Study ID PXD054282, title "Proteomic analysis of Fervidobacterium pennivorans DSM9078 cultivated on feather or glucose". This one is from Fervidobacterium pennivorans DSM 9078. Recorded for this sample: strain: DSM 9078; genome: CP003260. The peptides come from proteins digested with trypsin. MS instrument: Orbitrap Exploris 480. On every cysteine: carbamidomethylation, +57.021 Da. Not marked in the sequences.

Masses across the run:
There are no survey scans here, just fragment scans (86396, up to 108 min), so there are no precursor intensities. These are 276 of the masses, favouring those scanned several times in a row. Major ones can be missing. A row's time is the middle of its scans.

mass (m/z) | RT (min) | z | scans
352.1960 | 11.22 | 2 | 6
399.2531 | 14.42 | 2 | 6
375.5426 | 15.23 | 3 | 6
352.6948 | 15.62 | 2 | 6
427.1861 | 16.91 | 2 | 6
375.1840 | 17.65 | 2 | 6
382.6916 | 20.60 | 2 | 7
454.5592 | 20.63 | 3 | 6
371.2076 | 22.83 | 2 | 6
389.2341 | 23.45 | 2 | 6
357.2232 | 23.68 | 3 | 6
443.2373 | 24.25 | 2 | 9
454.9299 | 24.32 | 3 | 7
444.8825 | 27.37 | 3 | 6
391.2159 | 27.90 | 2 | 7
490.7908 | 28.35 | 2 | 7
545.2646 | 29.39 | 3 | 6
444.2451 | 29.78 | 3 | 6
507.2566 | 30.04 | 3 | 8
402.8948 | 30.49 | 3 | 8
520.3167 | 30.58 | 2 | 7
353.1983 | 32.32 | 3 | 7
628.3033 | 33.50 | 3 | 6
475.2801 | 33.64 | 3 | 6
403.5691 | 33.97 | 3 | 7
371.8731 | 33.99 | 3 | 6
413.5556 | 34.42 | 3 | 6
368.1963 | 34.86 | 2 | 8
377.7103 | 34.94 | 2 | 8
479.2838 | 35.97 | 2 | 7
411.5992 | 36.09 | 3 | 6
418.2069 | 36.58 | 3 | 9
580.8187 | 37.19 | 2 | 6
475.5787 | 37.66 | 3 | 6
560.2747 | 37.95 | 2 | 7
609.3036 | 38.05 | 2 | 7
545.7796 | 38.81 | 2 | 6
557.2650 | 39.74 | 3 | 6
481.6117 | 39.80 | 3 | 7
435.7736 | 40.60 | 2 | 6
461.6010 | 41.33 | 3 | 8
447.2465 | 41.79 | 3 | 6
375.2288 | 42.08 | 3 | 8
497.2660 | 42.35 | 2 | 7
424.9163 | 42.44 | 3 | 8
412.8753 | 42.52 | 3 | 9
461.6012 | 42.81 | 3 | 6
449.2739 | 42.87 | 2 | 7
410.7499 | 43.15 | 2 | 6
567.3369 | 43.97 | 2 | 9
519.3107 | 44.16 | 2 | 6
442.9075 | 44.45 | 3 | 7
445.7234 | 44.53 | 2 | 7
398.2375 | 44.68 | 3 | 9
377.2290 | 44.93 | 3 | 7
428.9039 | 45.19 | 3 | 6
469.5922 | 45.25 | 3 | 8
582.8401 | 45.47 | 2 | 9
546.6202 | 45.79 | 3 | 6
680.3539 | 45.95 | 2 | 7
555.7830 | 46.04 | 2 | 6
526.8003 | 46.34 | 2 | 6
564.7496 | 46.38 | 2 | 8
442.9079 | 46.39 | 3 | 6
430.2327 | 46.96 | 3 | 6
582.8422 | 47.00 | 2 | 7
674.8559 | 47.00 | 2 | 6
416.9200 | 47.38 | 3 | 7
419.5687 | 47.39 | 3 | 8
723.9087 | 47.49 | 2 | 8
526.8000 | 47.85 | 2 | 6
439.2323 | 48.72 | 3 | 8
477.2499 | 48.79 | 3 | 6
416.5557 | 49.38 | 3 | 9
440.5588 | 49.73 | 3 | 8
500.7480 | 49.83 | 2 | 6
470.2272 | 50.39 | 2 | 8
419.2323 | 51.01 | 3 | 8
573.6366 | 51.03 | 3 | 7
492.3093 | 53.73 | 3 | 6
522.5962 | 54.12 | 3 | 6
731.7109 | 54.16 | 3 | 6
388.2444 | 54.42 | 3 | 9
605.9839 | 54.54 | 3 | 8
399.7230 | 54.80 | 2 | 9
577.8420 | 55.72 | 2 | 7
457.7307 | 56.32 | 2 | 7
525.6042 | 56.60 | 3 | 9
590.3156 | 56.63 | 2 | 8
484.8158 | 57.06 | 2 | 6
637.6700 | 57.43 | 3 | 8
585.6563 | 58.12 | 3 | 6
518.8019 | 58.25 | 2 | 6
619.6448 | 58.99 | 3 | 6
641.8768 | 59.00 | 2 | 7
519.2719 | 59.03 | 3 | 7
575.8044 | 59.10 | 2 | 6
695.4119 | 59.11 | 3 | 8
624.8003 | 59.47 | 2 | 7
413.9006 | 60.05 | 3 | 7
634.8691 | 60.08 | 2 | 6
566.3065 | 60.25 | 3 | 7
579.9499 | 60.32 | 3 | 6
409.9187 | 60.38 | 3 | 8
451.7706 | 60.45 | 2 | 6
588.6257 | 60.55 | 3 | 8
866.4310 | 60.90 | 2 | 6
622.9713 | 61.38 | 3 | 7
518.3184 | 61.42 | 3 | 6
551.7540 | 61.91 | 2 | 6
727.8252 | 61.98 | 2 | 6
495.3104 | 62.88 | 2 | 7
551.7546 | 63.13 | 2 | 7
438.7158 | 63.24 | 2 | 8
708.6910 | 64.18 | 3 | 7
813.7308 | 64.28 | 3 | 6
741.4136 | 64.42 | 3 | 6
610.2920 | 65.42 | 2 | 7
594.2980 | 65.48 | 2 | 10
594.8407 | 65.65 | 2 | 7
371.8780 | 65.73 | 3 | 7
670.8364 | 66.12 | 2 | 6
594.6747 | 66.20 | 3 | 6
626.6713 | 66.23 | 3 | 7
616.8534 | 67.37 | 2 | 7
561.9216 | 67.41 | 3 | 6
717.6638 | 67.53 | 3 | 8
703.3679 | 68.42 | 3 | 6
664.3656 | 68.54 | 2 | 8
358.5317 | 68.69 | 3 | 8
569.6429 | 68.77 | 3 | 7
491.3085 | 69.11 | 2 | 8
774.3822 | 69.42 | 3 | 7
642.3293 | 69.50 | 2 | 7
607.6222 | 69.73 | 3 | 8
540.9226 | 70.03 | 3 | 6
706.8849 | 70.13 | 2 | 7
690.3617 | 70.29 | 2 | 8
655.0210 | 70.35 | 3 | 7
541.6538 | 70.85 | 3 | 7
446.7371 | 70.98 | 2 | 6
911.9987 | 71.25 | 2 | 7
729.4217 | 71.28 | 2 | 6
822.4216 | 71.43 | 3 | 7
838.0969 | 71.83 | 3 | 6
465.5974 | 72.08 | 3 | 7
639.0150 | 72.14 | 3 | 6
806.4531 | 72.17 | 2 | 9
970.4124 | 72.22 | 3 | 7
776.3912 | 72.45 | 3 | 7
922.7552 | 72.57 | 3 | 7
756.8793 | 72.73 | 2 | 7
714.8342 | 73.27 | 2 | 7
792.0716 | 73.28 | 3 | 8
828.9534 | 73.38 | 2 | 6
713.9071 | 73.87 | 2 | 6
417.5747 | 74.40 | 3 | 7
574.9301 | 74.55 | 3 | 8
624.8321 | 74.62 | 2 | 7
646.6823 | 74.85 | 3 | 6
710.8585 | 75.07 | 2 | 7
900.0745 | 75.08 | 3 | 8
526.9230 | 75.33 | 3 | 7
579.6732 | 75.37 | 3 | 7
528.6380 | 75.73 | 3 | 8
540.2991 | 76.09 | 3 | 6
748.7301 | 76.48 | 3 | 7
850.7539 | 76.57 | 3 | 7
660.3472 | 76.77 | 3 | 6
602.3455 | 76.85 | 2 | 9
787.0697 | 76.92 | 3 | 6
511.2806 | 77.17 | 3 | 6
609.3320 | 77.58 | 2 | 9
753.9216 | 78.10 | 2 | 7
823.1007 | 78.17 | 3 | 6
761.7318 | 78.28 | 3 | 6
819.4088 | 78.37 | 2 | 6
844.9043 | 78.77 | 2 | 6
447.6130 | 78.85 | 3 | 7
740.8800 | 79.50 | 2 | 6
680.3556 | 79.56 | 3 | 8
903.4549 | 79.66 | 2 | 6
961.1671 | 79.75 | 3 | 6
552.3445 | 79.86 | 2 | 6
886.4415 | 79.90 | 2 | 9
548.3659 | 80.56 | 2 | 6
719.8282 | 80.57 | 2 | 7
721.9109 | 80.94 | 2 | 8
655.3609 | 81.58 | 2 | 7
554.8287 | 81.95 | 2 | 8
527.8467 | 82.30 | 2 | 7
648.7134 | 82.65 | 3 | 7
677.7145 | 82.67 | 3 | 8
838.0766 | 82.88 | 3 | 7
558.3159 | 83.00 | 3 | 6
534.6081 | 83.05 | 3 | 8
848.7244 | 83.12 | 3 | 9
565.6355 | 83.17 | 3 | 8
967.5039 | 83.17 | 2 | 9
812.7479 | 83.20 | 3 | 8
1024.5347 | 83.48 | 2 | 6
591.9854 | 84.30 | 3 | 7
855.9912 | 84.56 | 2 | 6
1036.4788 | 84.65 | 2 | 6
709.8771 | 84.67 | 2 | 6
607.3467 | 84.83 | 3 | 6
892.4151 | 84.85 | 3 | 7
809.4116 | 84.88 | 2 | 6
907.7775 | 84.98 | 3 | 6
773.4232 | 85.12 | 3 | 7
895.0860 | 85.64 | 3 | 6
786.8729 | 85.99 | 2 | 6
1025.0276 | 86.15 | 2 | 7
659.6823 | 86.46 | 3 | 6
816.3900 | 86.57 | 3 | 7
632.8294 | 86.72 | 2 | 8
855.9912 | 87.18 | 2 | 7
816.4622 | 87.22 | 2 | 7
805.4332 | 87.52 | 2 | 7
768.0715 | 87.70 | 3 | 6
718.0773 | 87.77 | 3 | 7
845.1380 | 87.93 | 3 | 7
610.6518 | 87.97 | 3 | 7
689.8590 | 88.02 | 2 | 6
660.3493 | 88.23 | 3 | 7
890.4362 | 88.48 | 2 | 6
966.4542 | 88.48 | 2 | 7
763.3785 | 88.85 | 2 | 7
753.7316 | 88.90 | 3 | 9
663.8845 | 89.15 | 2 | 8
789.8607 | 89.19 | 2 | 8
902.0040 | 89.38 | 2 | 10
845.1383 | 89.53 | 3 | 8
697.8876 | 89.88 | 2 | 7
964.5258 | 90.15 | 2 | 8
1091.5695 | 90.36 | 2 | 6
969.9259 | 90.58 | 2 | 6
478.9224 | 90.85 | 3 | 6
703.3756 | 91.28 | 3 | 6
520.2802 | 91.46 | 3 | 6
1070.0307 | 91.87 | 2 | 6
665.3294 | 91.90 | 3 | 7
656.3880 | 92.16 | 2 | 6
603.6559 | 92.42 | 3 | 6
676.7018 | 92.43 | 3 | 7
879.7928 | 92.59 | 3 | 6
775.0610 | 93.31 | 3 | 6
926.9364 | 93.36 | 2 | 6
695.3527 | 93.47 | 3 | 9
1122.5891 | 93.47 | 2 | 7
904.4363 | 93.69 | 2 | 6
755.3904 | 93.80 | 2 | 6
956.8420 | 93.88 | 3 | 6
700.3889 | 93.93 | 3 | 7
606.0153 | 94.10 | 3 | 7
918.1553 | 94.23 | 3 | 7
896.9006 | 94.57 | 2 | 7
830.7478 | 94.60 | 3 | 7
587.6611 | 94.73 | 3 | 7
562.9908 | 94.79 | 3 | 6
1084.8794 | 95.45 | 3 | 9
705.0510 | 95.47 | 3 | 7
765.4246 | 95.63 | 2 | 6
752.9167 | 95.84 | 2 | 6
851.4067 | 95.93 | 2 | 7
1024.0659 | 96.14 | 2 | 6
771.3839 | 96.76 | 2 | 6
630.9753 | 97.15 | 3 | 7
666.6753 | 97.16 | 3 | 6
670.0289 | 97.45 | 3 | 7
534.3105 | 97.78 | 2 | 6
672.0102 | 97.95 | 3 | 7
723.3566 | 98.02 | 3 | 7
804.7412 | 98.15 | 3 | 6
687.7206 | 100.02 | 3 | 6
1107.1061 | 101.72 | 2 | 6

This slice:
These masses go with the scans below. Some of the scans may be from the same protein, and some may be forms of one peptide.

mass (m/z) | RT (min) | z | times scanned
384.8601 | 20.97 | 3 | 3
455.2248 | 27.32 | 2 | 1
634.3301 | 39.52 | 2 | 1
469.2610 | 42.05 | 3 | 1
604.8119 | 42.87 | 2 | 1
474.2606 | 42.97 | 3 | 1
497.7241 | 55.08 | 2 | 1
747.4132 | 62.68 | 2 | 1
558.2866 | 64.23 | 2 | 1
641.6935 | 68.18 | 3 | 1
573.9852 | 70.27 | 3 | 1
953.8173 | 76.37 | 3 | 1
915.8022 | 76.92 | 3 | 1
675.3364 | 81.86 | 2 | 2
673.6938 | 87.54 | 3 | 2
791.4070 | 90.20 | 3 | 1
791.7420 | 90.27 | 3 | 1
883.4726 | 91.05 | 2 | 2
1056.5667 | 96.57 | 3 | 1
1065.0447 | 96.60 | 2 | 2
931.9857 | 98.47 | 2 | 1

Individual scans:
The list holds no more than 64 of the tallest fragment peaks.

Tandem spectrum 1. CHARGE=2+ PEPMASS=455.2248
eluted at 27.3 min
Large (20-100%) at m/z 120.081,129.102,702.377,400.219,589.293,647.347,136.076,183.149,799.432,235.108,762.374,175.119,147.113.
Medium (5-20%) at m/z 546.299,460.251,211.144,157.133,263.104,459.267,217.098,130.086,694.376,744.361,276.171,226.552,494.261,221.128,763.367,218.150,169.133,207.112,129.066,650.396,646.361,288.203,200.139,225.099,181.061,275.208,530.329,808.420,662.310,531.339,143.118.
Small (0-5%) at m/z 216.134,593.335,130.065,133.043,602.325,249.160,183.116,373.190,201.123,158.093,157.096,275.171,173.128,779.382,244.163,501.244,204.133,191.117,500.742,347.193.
Interpreted peaks:
175.119  y1 +R
288.203  y2 +L
459.267  y4 +GN
546.299  y5 +S
647.347  y6 +T
762.374  y7 +D
263.104  b2 +FD
158.093  y1-NH3
744.361  y7-H2O
235.108  a2
120.081  immonium F
Ranking:
#1 FDTSGNLR (confidence 0.99)
Source protein: nicotinate phosphoribosyltransferase (Ferpe_1087, H9UCE9)

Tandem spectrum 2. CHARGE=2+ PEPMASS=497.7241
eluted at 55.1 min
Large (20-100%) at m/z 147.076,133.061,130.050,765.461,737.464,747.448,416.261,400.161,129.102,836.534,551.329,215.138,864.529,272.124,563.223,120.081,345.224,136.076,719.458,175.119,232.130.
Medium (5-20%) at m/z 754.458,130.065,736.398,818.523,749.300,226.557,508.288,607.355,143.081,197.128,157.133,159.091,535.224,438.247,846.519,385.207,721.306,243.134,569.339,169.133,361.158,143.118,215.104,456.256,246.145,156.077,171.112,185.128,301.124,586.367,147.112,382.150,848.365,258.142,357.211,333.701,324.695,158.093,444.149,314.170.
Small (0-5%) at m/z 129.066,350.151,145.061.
Interpreted peaks:
147.076  y1 +Q
246.145  y2 +V
400.161  b3 +FDH
563.223  b4 +Y
749.300  b5 +W
848.365  b6 +V
129.066  y1-H2O
130.050  y1-NH3
382.150  b3-H2O
721.306  a5
120.081  immonium F
136.076  immonium Y
159.091  immonium W
Ranking:
#1 FDHYWVQ (confidence 0.90)
Source protein: nicotinate phosphoribosyltransferase (Ferpe_1087, H9UCE9)

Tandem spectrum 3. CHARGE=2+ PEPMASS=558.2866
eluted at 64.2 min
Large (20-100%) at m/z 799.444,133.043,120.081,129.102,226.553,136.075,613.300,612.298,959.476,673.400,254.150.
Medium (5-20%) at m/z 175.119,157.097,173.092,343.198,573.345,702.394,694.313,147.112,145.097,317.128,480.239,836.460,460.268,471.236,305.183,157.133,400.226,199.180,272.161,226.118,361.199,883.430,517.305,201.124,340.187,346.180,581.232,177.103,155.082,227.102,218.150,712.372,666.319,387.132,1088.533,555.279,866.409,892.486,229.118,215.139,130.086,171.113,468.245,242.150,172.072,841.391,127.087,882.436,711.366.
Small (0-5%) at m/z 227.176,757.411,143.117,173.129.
Interpreted peaks:
175.119  y1 +R
361.199  y2 +W
460.268  y3 +V
573.345  y4 +L
702.394  y5 +E
799.444  y6 +P
400.226  y6^2
959.476  y7 +C
480.239  y7^2
157.097  b2 +GV
317.128  b3 +C
471.236  y7-H2O^2
129.102  a2
340.187  internal PEL
387.132  internal CPE
133.043  immonium C(cam)
Ranking:
#1 GVCPELVWR (confidence 0.99)
Source protein: nicotinate phosphoribosyltransferase (Ferpe_1087, H9UCE9)

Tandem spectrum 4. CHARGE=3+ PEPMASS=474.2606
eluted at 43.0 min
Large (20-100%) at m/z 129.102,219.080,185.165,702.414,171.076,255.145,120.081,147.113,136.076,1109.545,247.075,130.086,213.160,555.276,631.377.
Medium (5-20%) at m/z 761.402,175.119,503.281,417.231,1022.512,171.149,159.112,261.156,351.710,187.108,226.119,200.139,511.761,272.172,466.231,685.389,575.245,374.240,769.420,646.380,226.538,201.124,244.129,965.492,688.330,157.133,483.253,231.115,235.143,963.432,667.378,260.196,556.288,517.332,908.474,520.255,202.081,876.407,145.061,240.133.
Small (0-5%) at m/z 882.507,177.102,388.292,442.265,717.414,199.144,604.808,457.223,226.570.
Interpreted peaks:
147.113  y1 +K
260.196  y2 +I
388.292  y3 +K
517.332  y4 +E
646.380  y5 +E
761.402  y6 +D
908.474  y7 +F
965.492  y8 +G
483.253  y8^2
1022.512  y9 +G
511.761  y9^2
1109.545  y10 +S
555.276  y10^2
604.808  y11^2 +V
213.160  b2 +IV
129.102  y1-H2O
130.086  y1-NH3
185.165  a2
202.081  internal SGG
226.119  internal VSG-H2O
244.129  internal VSG
120.081  immonium F
Ranking:
#1 IVVSGGFDEEKIK (confidence 0.99)
Source protein: nicotinate phosphoribosyltransferase (Ferpe_1087, H9UCE9)

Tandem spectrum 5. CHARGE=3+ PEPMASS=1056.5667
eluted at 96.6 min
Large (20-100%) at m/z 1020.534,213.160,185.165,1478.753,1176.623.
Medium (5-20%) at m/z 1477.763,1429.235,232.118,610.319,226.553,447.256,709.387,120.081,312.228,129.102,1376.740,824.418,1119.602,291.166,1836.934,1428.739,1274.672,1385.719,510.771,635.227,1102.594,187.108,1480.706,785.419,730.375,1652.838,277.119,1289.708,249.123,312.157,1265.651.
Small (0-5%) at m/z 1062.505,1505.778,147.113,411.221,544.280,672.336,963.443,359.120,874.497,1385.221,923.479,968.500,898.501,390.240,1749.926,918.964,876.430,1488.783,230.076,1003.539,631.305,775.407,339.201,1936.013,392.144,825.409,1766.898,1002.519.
Compared with scan 4, the neutral mass is about 1746.92 Da heavier. The peaks in common include that scan's b2 and y1. Shifted by that mass, divided by the ion's charge: that scan's y9^2 to 1385.221 (y26^2 here), y10^2 to 1428.739 (y27^2 here).
Interpreted peaks:
147.113  y1 +K
291.166  y3 +GS
447.256  y5 +GV
610.319  y6 +Y
709.387  y7 +V
824.418  y8 +D
923.479  y9 +V
1020.534  y10 +P
510.771  y10^2
1119.602  y11 +V
1176.623  y12 +G
1289.708  y13 +L
1376.740  y14 +S
1505.778  y15 +E
1652.838  y16 +F
1385.221  y26^2
1428.739  y27^2 +S
213.160  b2 +IV
312.228  b3 +V
1274.672  b12
129.102  y1-H2O
187.108  y4-NH3^2
1002.519  y10-H2O
1385.719  b13-NH3
185.165  a2
249.123  internal FE-CO
277.119  internal FE
312.157  internal PVD
392.144  internal FDE
411.221  internal VPVD
631.305  internal PVDVYG
120.081  immonium F
1429.235  y27^2 isotope
Ranking:
#1 IVVSGGFDEEKIKLFESLGVPVDVYGVGSK (confidence 0.99)
Source protein: nicotinate phosphoribosyltransferase (Ferpe_1087, H9UCE9)

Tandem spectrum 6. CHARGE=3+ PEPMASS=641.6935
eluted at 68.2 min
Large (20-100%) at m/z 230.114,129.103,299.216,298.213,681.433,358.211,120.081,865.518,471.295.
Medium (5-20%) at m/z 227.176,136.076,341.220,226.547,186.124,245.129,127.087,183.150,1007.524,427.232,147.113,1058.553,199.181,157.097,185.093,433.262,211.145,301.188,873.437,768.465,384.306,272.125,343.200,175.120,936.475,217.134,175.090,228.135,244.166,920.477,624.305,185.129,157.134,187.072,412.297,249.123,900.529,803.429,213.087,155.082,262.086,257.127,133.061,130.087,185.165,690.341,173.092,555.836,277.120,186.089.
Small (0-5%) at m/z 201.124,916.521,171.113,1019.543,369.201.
Interpreted peaks:
147.113  y1 +K
301.188  y3 +PG
358.211  y4 +G
471.295  y5 +I
681.433  y7 +PI
341.220  y7^2
768.465  y8 +S
865.518  y9 +P
433.262  y9^2
186.124  b2 +GK
1058.553  b10
129.103  y1-H2O
130.087  y1-NH3
803.429  b16-NH3^2
120.081  immonium F
Ranking:
#1 GKPFILGETDPSPIIGPGK (confidence 0.90)
Source protein: nicotinate phosphoribosyltransferase (Ferpe_1087, H9UCE9)

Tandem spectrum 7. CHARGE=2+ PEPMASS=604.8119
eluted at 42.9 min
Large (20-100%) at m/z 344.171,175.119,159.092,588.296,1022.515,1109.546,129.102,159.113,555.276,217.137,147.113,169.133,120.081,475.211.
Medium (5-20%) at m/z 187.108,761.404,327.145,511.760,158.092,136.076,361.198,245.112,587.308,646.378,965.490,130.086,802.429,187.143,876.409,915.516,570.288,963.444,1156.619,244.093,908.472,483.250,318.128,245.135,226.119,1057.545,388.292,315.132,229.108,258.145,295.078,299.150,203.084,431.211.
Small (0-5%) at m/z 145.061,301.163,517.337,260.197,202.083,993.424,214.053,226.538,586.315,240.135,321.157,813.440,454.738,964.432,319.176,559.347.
Compared with scan 4, the neutral mass is about 212.15 Da lighter. The peaks in common include that scan's y6, y7, y8, y8^2, y9, y9^2, y10 and y10^2.
Interpreted peaks:
147.113  y1 +K
260.197  y2 +I
388.292  y3 +K
517.337  y4 +E
646.378  y5 +E
761.404  y6 +D
908.472  y7 +F
454.738  y7^2
965.490  y8 +G
483.250  y8^2
1022.515  y9 +G
511.760  y9^2
1109.546  y10 +S
555.276  y10^2
187.108  b2 +VS
475.211  b9^2
129.102  y1-H2O
130.086  y1-NH3
226.119  b3-H2O
159.113  a2
202.083  internal SGG
120.081  immonium F
Ranking:
#1 VSGGFDEEKIK (confidence 0.99)
Source protein: nicotinate phosphoribosyltransferase (Ferpe_1087, H9UCE9)

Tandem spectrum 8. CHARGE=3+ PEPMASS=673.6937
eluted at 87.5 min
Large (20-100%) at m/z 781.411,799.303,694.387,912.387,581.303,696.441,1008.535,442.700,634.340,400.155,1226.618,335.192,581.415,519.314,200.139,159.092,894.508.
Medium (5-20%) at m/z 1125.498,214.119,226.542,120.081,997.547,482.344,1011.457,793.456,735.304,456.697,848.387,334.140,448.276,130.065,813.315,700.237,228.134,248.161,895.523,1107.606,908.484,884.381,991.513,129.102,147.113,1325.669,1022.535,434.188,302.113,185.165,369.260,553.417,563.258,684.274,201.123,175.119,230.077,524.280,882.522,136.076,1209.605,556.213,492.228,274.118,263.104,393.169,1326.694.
Interpreted peaks:
175.119  y1 +R
524.280  y4 +TTF
581.303  y5 +G
694.387  y6 +I
793.456  y7 +V
908.484  y8 +D
1022.535  y9 +N
369.260  b3 +RIV
482.344  b4 +L
581.415  b5 +V
696.441  b6 +D
882.522  b7 +W
997.547  b8 +D
1226.618  b10 +ND
1209.605  b10-NH3
553.417  a5
120.081  immonium F
159.092  immonium W
Ranking:
#1 RIVLVDWDNDVIGTTFR (confidence 0.99)
Source protein: nicotinate phosphoribosyltransferase (Ferpe_1087, H9UCE9)

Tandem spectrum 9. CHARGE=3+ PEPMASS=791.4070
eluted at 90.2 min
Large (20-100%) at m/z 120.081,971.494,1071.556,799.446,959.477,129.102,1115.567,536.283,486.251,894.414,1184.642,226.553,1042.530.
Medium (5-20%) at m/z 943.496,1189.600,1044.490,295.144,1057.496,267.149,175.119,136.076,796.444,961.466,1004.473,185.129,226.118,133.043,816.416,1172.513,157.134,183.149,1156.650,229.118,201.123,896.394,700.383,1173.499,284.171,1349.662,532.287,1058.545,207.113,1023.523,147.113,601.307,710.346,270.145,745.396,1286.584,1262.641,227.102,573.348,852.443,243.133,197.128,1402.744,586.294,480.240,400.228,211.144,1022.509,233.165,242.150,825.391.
Compared with scan 3, the neutral mass is about 1256.64 Da heavier. The peaks in common include that scan's y1, y4, y6, y6^2, y7 and y7^2.
Interpreted peaks:
175.119  y1 +R
573.348  y4 +LVW
799.446  y6 +PE
400.228  y6^2
959.477  y7 +C
480.240  y7^2
1058.545  y8 +V
1115.567  y9 +G
1262.641  y10 +F
1349.662  y11 +S
816.416  y14^2 +GPQ
226.118  b2-H2O
227.102  b2-NH3
120.081  immonium F
133.043  immonium C(cam)
Ranking:
#1 DKSVTPIGPQSFGVCPELVWR (confidence 0.90)
Source protein: nicotinate phosphoribosyltransferase (Ferpe_1087, H9UCE9)

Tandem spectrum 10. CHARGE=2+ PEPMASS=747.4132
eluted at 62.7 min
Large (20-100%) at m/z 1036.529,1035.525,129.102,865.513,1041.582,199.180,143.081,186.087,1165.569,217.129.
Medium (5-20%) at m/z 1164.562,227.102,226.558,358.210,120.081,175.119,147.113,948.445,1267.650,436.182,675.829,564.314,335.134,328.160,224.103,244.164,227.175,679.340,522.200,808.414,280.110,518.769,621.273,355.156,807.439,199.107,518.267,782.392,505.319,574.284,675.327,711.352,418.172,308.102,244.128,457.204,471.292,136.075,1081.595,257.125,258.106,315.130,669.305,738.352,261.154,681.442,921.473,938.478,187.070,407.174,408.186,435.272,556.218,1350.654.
Relative to scan 6, the neutral mass is about 429.25 Da lighter. Recurring here: scan 6's y1, y4, y5 and y9.
Interpreted peaks:
147.113  y1 +K
358.210  y4 +GPG
471.292  y5 +I
865.513  y9
1081.595  y11 +TD
1267.650  y13 +GE
227.175  b2 +IL
129.102  y1-H2O
199.180  a2
Ranking:
#1 ILGETDPSPIIGPGK (confidence 0.90)
Source protein: nicotinate phosphoribosyltransferase (Ferpe_1087, H9UCE9)

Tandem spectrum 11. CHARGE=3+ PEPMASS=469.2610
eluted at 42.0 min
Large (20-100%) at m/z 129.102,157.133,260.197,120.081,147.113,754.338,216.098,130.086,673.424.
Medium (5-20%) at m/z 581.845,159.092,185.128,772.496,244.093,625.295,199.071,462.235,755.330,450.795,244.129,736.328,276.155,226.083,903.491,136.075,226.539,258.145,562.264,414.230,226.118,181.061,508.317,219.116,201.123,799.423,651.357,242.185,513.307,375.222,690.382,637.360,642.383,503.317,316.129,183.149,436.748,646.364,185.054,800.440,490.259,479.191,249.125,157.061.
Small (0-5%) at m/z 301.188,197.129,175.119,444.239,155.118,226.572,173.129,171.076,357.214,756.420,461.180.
Interpreted peaks:
147.113  y1 +K
260.197  y2 +L
375.222  y3 +D
503.317  y4 +K
673.424  y6 +GL
772.496  y7 +V
450.795  y8^2 +K
508.317  y9^2 +D
581.845  y10^2 +F
646.364  y11^2 +E
244.093  b2 +NE
129.102  y1-H2O
130.086  y1-NH3
242.185  y2-H2O
357.214  y3-H2O
637.360  y11-H2O^2
226.083  b2-H2O
216.098  a2
120.081  immonium F
Ranking:
#1 NEFDKVGLKDLK (confidence 0.99)
Source protein: nicotinate phosphoribosyltransferase (Ferpe_1087, H9UCE9)

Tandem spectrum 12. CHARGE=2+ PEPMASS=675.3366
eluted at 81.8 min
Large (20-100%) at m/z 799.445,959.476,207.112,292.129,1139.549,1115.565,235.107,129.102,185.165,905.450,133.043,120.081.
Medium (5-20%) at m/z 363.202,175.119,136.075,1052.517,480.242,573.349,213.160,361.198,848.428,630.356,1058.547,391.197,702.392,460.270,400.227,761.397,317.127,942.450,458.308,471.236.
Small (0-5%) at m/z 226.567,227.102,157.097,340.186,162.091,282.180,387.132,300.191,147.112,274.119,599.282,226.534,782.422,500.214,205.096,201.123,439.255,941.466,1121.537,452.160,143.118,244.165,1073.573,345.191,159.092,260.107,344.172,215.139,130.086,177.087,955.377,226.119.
Relative to scan 3, the neutral mass is about 234.10 Da heavier. Recurring here: that scan's y2, y3, y4, y5, y6, y6^2, y7 and y7^2. Moved by the same mass: scan 3's b2 to 391.197 (b4 here).
Interpreted peaks:
175.119  y1 +R
361.198  y2 +W
460.270  y3 +V
573.349  y4 +L
702.392  y5 +E
799.445  y6 +P
400.227  y6^2
959.476  y7 +C
480.242  y7^2
1058.547  y8 +V
1115.565  y9 +G
235.107  b2 +SF
292.129  b3 +G
391.197  b4 +V
344.172  y2-NH3
782.422  y6-NH3
941.466  y7-H2O
942.450  y7-NH3
471.236  y7-H2O^2
274.119  b3-H2O
207.112  a2
363.202  a4
129.102  internal GV-CO
157.097  internal GV
185.165  internal LV-CO
205.096  internal FG
213.160  internal LV
227.102  internal PE
260.107  internal VC
317.127  internal GVC
340.186  internal PEL
387.132  internal CPE
439.255  internal PELV
500.214  internal CPEL
120.081  immonium F
133.043  immonium C(cam)
159.092  immonium W
Ranking:
#1 SFGVCPELVWR (confidence 0.99)
Source protein: nicotinate phosphoribosyltransferase (Ferpe_1087, H9UCE9)

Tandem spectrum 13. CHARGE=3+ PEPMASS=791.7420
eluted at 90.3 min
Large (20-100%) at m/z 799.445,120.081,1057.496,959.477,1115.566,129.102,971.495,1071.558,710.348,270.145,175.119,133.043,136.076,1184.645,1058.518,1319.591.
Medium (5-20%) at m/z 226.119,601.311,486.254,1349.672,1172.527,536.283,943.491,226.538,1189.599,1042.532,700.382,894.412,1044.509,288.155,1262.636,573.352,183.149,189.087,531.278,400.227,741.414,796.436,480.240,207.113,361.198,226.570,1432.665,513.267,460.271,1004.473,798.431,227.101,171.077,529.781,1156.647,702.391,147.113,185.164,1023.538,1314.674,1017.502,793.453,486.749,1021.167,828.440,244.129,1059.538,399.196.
Interpreted peaks:
175.119  y1 +R
361.198  y2 +W
460.271  y3 +V
573.352  y4 +L
702.391  y5 +E
799.445  y6 +P
400.227  y6^2
959.477  y7 +C
480.240  y7^2
529.781  y8^2 +V
1115.566  y9 +G
1262.636  y10 +F
1349.672  y11 +S
244.129  b2 +DK
531.278  b5 +SVT
741.414  b7 +PI
798.431  b8 +G
1023.538  b10 +PQ
1314.674  b13 +SFG
226.119  b2-H2O
227.101  b2-NH3
513.267  b5-H2O
270.145  internal SVT-H2O
288.155  internal SVT
120.081  immonium F
133.043  immonium C(cam)
Ranking:
#1 DKSVTPIGPQSFGVCPELVWR selected as M+1 (confidence 0.99)
Source protein: nicotinate phosphoribosyltransferase (Ferpe_1087, H9UCE9)

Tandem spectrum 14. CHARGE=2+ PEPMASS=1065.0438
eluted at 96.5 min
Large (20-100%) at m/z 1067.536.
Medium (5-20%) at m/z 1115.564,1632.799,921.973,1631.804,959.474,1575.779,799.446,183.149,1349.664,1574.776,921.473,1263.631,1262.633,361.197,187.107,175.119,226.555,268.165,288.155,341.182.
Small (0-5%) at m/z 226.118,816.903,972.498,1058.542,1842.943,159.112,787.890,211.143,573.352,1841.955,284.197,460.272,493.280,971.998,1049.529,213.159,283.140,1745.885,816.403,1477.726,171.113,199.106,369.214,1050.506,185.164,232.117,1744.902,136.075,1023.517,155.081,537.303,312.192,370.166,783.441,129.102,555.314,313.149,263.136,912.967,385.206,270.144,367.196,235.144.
Against scan 9, the neutral mass is about 243.13 Da lighter. The peaks in common include scan 9's y4, y6, y7, y8, y9, y10, y11 and y14^2.
Interpreted peaks:
175.119  y1 +R
361.197  y2 +W
460.272  y3 +V
573.352  y4 +L
799.446  y6 +PE
959.474  y7 +C
1058.542  y8 +V
1115.564  y9 +G
1262.633  y10 +F
1349.664  y11 +S
1477.726  y12 +Q
1574.776  y13 +P
787.890  y13^2
1631.804  y14 +G
816.403  y14^2
921.473  y16^2 +PI
971.998  y17^2 +T
187.107  b2 +SV
288.155  b3 +T
385.206  b4 +P
555.314  b6 +IG
912.967  y16-NH3^2
270.144  b3-H2O
367.196  b4-H2O
537.303  b6-H2O
159.112  a2
268.165  internal PIG
283.140  internal GPQ
312.192  internal TPI
313.149  internal PQS
369.214  internal TPIG
493.280  internal PIGPQ
816.903  y14^2 isotope
921.973  y16^2 isotope
972.498  y17^2 isotope
1263.631  y10 isotope
1575.779  y13 isotope
1632.799  y14 isotope
Ranking:
#1 SVTPIGPQSFGVCPELVWR (confidence 0.99)
Source protein: nicotinate phosphoribosyltransferase (Ferpe_1087, H9UCE9)

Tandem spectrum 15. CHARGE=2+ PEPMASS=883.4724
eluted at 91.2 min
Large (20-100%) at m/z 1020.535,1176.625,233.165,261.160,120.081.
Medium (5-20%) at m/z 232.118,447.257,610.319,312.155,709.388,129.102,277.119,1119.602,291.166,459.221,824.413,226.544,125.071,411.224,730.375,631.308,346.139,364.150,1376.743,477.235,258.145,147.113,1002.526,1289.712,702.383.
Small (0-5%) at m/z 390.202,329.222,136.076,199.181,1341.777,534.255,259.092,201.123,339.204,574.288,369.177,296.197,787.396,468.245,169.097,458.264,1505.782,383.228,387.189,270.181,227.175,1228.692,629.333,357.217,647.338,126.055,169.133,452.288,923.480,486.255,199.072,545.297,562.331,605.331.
Against scan 5, the neutral mass is about 1401.75 Da lighter. Shared peaks include that scan's y8, y9, y10, y11, y12, y13, y14 and y15.
Interpreted peaks:
147.113  y1 +K
291.166  y3 +GS
447.257  y5 +GV
610.319  y6 +Y
709.388  y7 +V
824.413  y8 +D
923.480  y9 +V
1020.535  y10 +P
1119.602  y11 +V
1176.625  y12 +G
1289.712  y13 +L
1376.743  y14 +S
1505.782  y15 +E
261.160  b2 +LF
390.202  b3 +E
477.235  b4 +S
647.338  b6 +LG
129.102  y1-H2O
1002.526  y10-H2O
459.221  b4-H2O
629.333  b6-H2O
233.165  a2
201.123  internal SL
258.145  internal SLG
270.181  internal LGV
277.119  internal FE
296.197  internal VPV
312.155  internal PVD
346.139  internal FES-H2O
364.150  internal FES
387.189  internal ESLG
411.224  internal VPVD
574.288  internal PVDVY
631.308  internal PVDVYG
120.081  immonium F
136.076  immonium Y
Ranking:
#1 LFESLGVPVDVYGVGSK (confidence 0.99)
Source protein: nicotinate phosphoribosyltransferase (Ferpe_1087, H9UCE9)

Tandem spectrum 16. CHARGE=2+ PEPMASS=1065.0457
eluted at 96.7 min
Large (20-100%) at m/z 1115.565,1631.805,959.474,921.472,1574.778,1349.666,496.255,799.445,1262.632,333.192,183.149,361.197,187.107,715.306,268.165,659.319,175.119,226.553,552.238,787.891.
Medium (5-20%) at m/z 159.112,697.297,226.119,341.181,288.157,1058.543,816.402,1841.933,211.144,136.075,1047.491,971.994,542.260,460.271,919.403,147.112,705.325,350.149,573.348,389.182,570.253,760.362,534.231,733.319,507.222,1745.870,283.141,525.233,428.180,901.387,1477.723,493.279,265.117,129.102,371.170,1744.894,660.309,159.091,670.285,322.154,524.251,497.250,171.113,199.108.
Same precursor as scan 14 and at about the same time. Shared peaks include that scan's y11, y12, y13, y13^2, y14, y14^2, y16^2 and y17^2.
Interpreted peaks:
175.119  y1 +R
361.197  y2 +W
460.271  y3 +V
573.348  y4 +L
799.445  y6 +PE
959.474  y7 +C
1058.543  y8 +V
1115.565  y9 +G
1262.632  y10 +F
1349.666  y11 +S
1477.723  y12 +Q
1574.778  y13 +P
787.891  y13^2
1631.805  y14 +G
816.402  y14^2
1744.894  y15 +I
1841.933  y16 +P
921.472  y16^2
971.994  y17^2 +T
187.107  b2 +SV
288.157  b3 +T
159.112  a2
171.113  internal IG
183.149  internal PI-CO
199.108  internal TP
211.144  internal PI
226.119  internal PQ
268.165  internal PIG
283.141  internal GPQ
493.279  internal PIGPQ
159.091  immonium W
Ranking:
#1 SVTPIGPQSFGVCPELVWR (confidence 0.99)
Source protein: nicotinate phosphoribosyltransferase (Ferpe_1087, H9UCE9)

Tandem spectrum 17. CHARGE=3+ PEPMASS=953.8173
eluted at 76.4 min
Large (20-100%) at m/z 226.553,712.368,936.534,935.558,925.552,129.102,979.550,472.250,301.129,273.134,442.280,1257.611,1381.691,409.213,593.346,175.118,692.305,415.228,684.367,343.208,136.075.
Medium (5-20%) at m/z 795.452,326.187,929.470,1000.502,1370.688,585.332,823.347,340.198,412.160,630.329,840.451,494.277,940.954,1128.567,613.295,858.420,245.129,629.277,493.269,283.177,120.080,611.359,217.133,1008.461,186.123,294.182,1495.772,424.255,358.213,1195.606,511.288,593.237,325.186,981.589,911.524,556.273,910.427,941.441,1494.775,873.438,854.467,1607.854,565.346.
Interpreted peaks:
415.228  y4
472.250  y5 +G
585.332  y6 +I
979.550  y10
1381.691  y14
1494.775  y15 +L
1607.854  y16 +I
301.129  b2 +HY
593.237  b4 +EY
692.305  b5 +V
823.347  b6 +M
1008.461  b8 +GK
940.954  b16^2
412.160  b3-H2O
273.134  a2
283.177  internal GKP
325.186  internal IGPG
340.198  internal GPGK
358.213  internal PFI
120.080  immonium F
136.075  immonium Y
1495.772  y15 isotope
Ranking:
#1 HYEYVMGKPFILGETDPSPIIGPGKN (confidence 0.90)
Source protein: nicotinate phosphoribosyltransferase (Ferpe_1087, H9UCE9)

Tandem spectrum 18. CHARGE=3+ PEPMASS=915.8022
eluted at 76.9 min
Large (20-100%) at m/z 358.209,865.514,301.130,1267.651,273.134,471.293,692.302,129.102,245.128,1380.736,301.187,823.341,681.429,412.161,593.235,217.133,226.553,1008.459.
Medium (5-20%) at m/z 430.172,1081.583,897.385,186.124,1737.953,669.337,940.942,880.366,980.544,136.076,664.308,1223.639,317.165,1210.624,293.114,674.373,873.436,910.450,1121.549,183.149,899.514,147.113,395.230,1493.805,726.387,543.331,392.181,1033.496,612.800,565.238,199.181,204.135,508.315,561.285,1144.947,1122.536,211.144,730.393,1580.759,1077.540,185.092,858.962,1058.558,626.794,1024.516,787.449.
Compared with scan 17, this peptide measures about 114.05 Da lighter. The peaks in common include scan 17's b2, b4, b5, b6, b8 and b16^2. Shifted by that mass: scan 17's y4 to 301.187 (y3 here), y5 to 358.209 (y4 here), y6 to 471.293 (y5 here), y10 to 865.514 (y9 here), y14 to 1267.651 (y13 here).
Interpreted peaks:
147.113  y1 +K
204.135  y2 +G
301.187  y3 +P
358.209  y4 +G
471.293  y5 +I
681.429  y7 +PI
865.514  y9 +PS
980.544  y10 +D
1081.583  y11 +T
1210.624  y12 +E
1267.651  y13 +G
1380.736  y14 +L
1737.953  y17 +PFI
301.130  b2 +HY
430.172  b3 +E
593.235  b4 +Y
692.302  b5 +V
823.341  b6 +M
880.366  b7 +G
1008.459  b8 +K
626.794  b10^2 +PF
940.942  b16^2
129.102  y1-H2O
186.124  y2-H2O
412.161  b3-H2O
273.134  a2
565.238  a4
664.308  a5
183.149  internal PI-CO
185.092  internal PS
211.144  internal PI
217.133  internal PF-CO
245.128  internal PF
293.114  internal YE
317.165  internal MGK
392.181  internal EYV
395.230  internal PSPI
508.315  internal PSPII
136.076  immonium Y
Ranking:
#1 HYEYVMGKPFILGETDPSPIIGPGK (confidence 0.99)
Source protein: nicotinate phosphoribosyltransferase (Ferpe_1087, H9UCE9)

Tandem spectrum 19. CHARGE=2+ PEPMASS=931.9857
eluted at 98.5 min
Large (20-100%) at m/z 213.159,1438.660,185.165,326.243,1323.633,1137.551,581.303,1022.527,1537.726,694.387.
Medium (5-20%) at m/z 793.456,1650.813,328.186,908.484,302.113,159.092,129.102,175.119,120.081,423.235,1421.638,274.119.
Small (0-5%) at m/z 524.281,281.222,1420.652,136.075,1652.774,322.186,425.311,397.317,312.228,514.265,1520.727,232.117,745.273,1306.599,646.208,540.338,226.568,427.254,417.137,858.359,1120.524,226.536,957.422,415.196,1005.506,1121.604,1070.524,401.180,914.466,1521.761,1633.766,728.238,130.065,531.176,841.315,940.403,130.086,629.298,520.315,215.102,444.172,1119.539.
Compared with scan 8, the neutral mass is about 156.10 Da lighter. Recurring here: scan 8's y1, y4, y5, y6, y7, y8 and y9. Moved by the same mass: scan 8's b3 to 213.159 (b2 here), b4 to 326.243 (b3 here), b5 to 425.311 (b4 here), b6 to 540.338 (b5 here), b10 to 1070.524 (b9 here).
Interpreted peaks:
175.119  y1 +R
322.186  y2 +F
423.235  y3 +T
524.281  y4 +T
581.303  y5 +G
694.387  y6 +I
793.456  y7 +V
908.484  y8 +D
1022.527  y9 +N
1137.551  y10 +D
1323.633  y11 +W
1438.660  y12 +D
1537.726  y13 +V
1650.813  y14 +L
213.159  b2 +IV
326.243  b3 +L
425.311  b4 +V
540.338  b5 +D
1070.524  b9
1005.506  y9-NH3
1119.539  y10-H2O
1120.524  y10-NH3
1306.599  y11-NH3
1420.652  y12-H2O
1421.638  y12-NH3
185.165  a2
397.317  a4
215.102  internal VD
274.119  internal DW-CO
302.113  internal DW
312.228  internal VLV
328.186  internal LVD
401.180  internal VDW
417.137  internal DWD
427.254  internal VLVD
444.172  internal DNDV
514.265  internal LVDW
120.081  immonium F
159.092  immonium W
Ranking:
#1 IVLVDWDNDVIGTTFR (confidence 0.99)
Source protein: nicotinate phosphoribosyltransferase (Ferpe_1087, H9UCE9)

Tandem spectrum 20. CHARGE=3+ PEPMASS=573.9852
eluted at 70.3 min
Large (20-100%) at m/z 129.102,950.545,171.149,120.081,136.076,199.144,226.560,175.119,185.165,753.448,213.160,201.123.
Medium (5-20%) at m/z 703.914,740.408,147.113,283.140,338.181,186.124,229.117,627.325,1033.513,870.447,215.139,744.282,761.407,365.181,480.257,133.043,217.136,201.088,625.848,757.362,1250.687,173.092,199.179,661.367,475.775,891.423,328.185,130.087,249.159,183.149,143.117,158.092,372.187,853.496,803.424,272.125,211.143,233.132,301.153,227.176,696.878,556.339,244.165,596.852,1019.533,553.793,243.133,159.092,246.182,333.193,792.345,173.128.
Interpreted peaks:
175.119  y1 +R
480.257  y4 +FSA
627.325  y5 +F
740.408  y6 +L
853.496  y7 +I
950.545  y8 +P
475.775  y8^2
1250.687  y11 +N(+0.98)GK
625.848  y11^2
661.367  y12^2 +A
696.878  y13^2 +A
761.407  y14^2 +E
199.144  b2 +VV
328.185  b3 +E
158.092  y1-NH3
171.149  a2
272.125  internal EAA
372.187  internal AN(+0.98)GK
120.081  immonium F
Ranking:
#1 VVEAAN(+0.98)GKPILFFSAR (confidence 0.98)
Source protein: nicotinate phosphoribosyltransferase (Ferpe_1087, H9UCE9)

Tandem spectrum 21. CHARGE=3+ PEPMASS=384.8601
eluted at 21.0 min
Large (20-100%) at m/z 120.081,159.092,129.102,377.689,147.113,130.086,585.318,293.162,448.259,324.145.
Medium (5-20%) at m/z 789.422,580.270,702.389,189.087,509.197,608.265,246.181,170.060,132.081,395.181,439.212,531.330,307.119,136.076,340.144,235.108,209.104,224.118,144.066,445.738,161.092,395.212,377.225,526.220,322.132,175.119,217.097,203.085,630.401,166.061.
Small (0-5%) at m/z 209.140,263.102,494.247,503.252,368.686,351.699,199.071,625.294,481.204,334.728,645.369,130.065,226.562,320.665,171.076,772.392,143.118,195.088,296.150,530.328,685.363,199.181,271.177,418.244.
Compared with scan 1, the neutral mass is about 243.12 Da heavier. Shared peaks include scan 1's b2. Moved by the same mass: scan 1's y1 to 418.244 (y3 here), y2 to 531.330 (y4 here), y4 to 702.389 (y6 here), y5 to 789.422 (y7 here).
Interpreted peaks:
147.113  y1 +K
418.244  y3 +RD
531.330  y4 +L
645.369  y5 +N
702.389  y6 +G
351.699  y6^2
789.422  y7 +S
395.212  y7^2
445.738  y8^2 +T
503.252  y9^2 +D
263.102  b2 +FD
129.102  y1-H2O
130.086  y1-NH3
685.363  y6-NH3
772.392  y7-NH3
494.247  y9-H2O^2
235.108  a2
120.081  immonium F
Ranking:
#1 FDTSGNLRDK (confidence 0.99)
Source protein: nicotinate phosphoribosyltransferase (Ferpe_1087, H9UCE9)

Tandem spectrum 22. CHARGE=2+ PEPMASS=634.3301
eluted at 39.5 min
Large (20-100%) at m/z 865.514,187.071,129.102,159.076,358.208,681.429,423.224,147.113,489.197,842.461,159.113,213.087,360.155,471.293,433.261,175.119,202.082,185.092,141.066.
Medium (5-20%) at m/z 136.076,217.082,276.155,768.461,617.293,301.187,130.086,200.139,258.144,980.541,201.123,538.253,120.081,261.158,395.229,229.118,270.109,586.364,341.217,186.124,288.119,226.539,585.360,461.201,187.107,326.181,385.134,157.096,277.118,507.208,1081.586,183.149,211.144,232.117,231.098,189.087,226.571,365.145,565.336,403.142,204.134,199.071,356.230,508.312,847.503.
Against scan 10, the neutral mass is about 226.17 Da lighter. The peaks in common include scan 10's y1, y4, y5, y9 and y11.
Interpreted peaks:
147.113  y1 +K
204.134  y2 +G
301.187  y3 +P
358.208  y4 +G
471.293  y5 +I
681.429  y7 +PI
341.217  y7^2
768.461  y8 +S
865.514  y9 +P
433.261  y9^2
980.541  y10 +D
1081.586  y11 +T
187.071  b2 +GE
288.119  b3 +T
403.142  b4 +D
129.102  y1-H2O
130.086  y1-NH3
186.124  y2-H2O
187.107  y2-NH3
847.503  y9-H2O
270.109  b3-H2O
385.134  b4-H2O
159.076  a2
157.096  internal PS-CO
183.149  internal PI-CO
185.092  internal PS
189.087  internal TD-CO
199.071  internal TD-H2O
211.144  internal PI
213.087  internal DP
217.082  internal TD
231.098  internal ET
395.229  internal PSPI
508.312  internal PSPII
565.336  internal PSPIIG
Ranking:
#1 GETDPSPIIGPGK (confidence 0.99)
Source protein: nicotinate phosphoribosyltransferase (Ferpe_1087, H9UCE9)

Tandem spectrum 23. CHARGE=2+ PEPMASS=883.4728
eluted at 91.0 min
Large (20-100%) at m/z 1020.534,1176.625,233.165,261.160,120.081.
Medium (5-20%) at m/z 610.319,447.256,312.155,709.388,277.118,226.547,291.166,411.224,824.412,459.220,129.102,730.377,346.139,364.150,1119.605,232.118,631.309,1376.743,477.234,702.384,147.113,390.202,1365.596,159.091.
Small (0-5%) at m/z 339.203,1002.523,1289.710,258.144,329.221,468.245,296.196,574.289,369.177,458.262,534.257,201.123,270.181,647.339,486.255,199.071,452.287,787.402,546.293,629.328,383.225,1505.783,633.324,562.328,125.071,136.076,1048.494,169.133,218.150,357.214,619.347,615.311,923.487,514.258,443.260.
The same precursor as scan 15 and at about the same time. Recurring here: scan 15's y8, y9, y10, y11, y12, y13, y14 and y15.
Interpreted peaks:
147.113  y1 +K
291.166  y3 +GS
447.256  y5 +GV
610.319  y6 +Y
709.388  y7 +V
824.412  y8 +D
923.487  y9 +V
1020.534  y10 +P
1119.605  y11 +V
1176.625  y12 +G
1289.710  y13 +L
1376.743  y14 +S
1505.783  y15 +E
261.160  b2 +LF
390.202  b3 +E
477.234  b4 +S
647.339  b6 +LG
129.102  y1-H2O
1002.523  y10-H2O
459.220  b4-H2O
629.328  b6-H2O
233.165  a2
619.347  a6
201.123  internal SL
258.144  internal SLG
270.181  internal LGV
277.118  internal FE
296.196  internal VPV
312.155  internal PVD
346.139  internal FES-H2O
357.214  internal SLGV
364.150  internal FES
411.224  internal VPVD
574.289  internal PVDVY
631.309  internal PVDVYG
120.081  immonium F
136.076  immonium Y
Ranking:
#1 LFESLGVPVDVYGVGSK (confidence 0.99)
Source protein: nicotinate phosphoribosyltransferase (Ferpe_1087, H9UCE9)

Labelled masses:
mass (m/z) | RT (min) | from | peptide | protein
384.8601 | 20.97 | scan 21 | FDTSGNLRDK | nicotinate phosphoribosyltransferase (H9UCE9)
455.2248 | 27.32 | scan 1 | FDTSGNLR | nicotinate phosphoribosyltransferase (H9UCE9)
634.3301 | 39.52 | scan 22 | GETDPSPIIGPGK | nicotinate phosphoribosyltransferase (H9UCE9)
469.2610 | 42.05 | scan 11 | NEFDKVGLKDLK | nicotinate phosphoribosyltransferase (H9UCE9)
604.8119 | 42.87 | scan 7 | VSGGFDEEKIK | nicotinate phosphoribosyltransferase (H9UCE9)
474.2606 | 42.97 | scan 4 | IVVSGGFDEEKIK | nicotinate phosphoribosyltransferase (H9UCE9)
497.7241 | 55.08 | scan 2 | FDHYWVQ | nicotinate phosphoribosyltransferase (H9UCE9)
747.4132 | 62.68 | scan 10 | ILGETDPSPIIGPGK | nicotinate phosphoribosyltransferase (H9UCE9)
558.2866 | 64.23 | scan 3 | GVCPELVWR | nicotinate phosphoribosyltransferase (H9UCE9)
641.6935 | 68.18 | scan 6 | GKPFILGETDPSPIIGPGK | nicotinate phosphoribosyltransferase (H9UCE9)
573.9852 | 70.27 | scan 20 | VVEAAN(+0.98)GKPILFFSAR | nicotinate phosphoribosyltransferase (H9UCE9)
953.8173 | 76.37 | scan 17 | HYEYVMGKPFILGETDPSPIIGPGKN | nicotinate phosphoribosyltransferase (H9UCE9)
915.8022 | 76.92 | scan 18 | HYEYVMGKPFILGETDPSPIIGPGK | nicotinate phosphoribosyltransferase (H9UCE9)
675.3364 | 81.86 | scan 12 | SFGVCPELVWR | nicotinate phosphoribosyltransferase (H9UCE9)
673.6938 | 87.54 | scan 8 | RIVLVDWDNDVIGTTFR | nicotinate phosphoribosyltransferase (H9UCE9)
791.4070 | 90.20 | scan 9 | DKSVTPIGPQSFGVCPELVWR | nicotinate phosphoribosyltransferase (H9UCE9)
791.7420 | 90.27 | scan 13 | DKSVTPIGPQSFGVCPELVWR selected as M+1 | nicotinate phosphoribosyltransferase (H9UCE9)
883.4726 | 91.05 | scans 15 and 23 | LFESLGVPVDVYGVGSK | nicotinate phosphoribosyltransferase (H9UCE9)
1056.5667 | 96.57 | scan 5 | IVVSGGFDEEKIKLFESLGVPVDVYGVGSK | nicotinate phosphoribosyltransferase (H9UCE9)
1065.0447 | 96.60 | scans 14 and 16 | SVTPIGPQSFGVCPELVWR | nicotinate phosphoribosyltransferase (H9UCE9)
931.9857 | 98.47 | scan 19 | IVLVDWDNDVIGTTFR | nicotinate phosphoribosyltransferase (H9UCE9)

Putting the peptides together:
- Scans 1, 2, 3, 4, 5, 6, 7, 8, 9, 10, 11, 12, 13, 14, 15, 16, 17, 18, 19, 20, 21, 22 and 23: 20 peptides of nicotinate phosphoribosyltransferase (Ferpe_1087, H9UCE9). These scans cover residues 187-209, 270-286, 291-316, 323-351 and 354-395 of its 438 residues.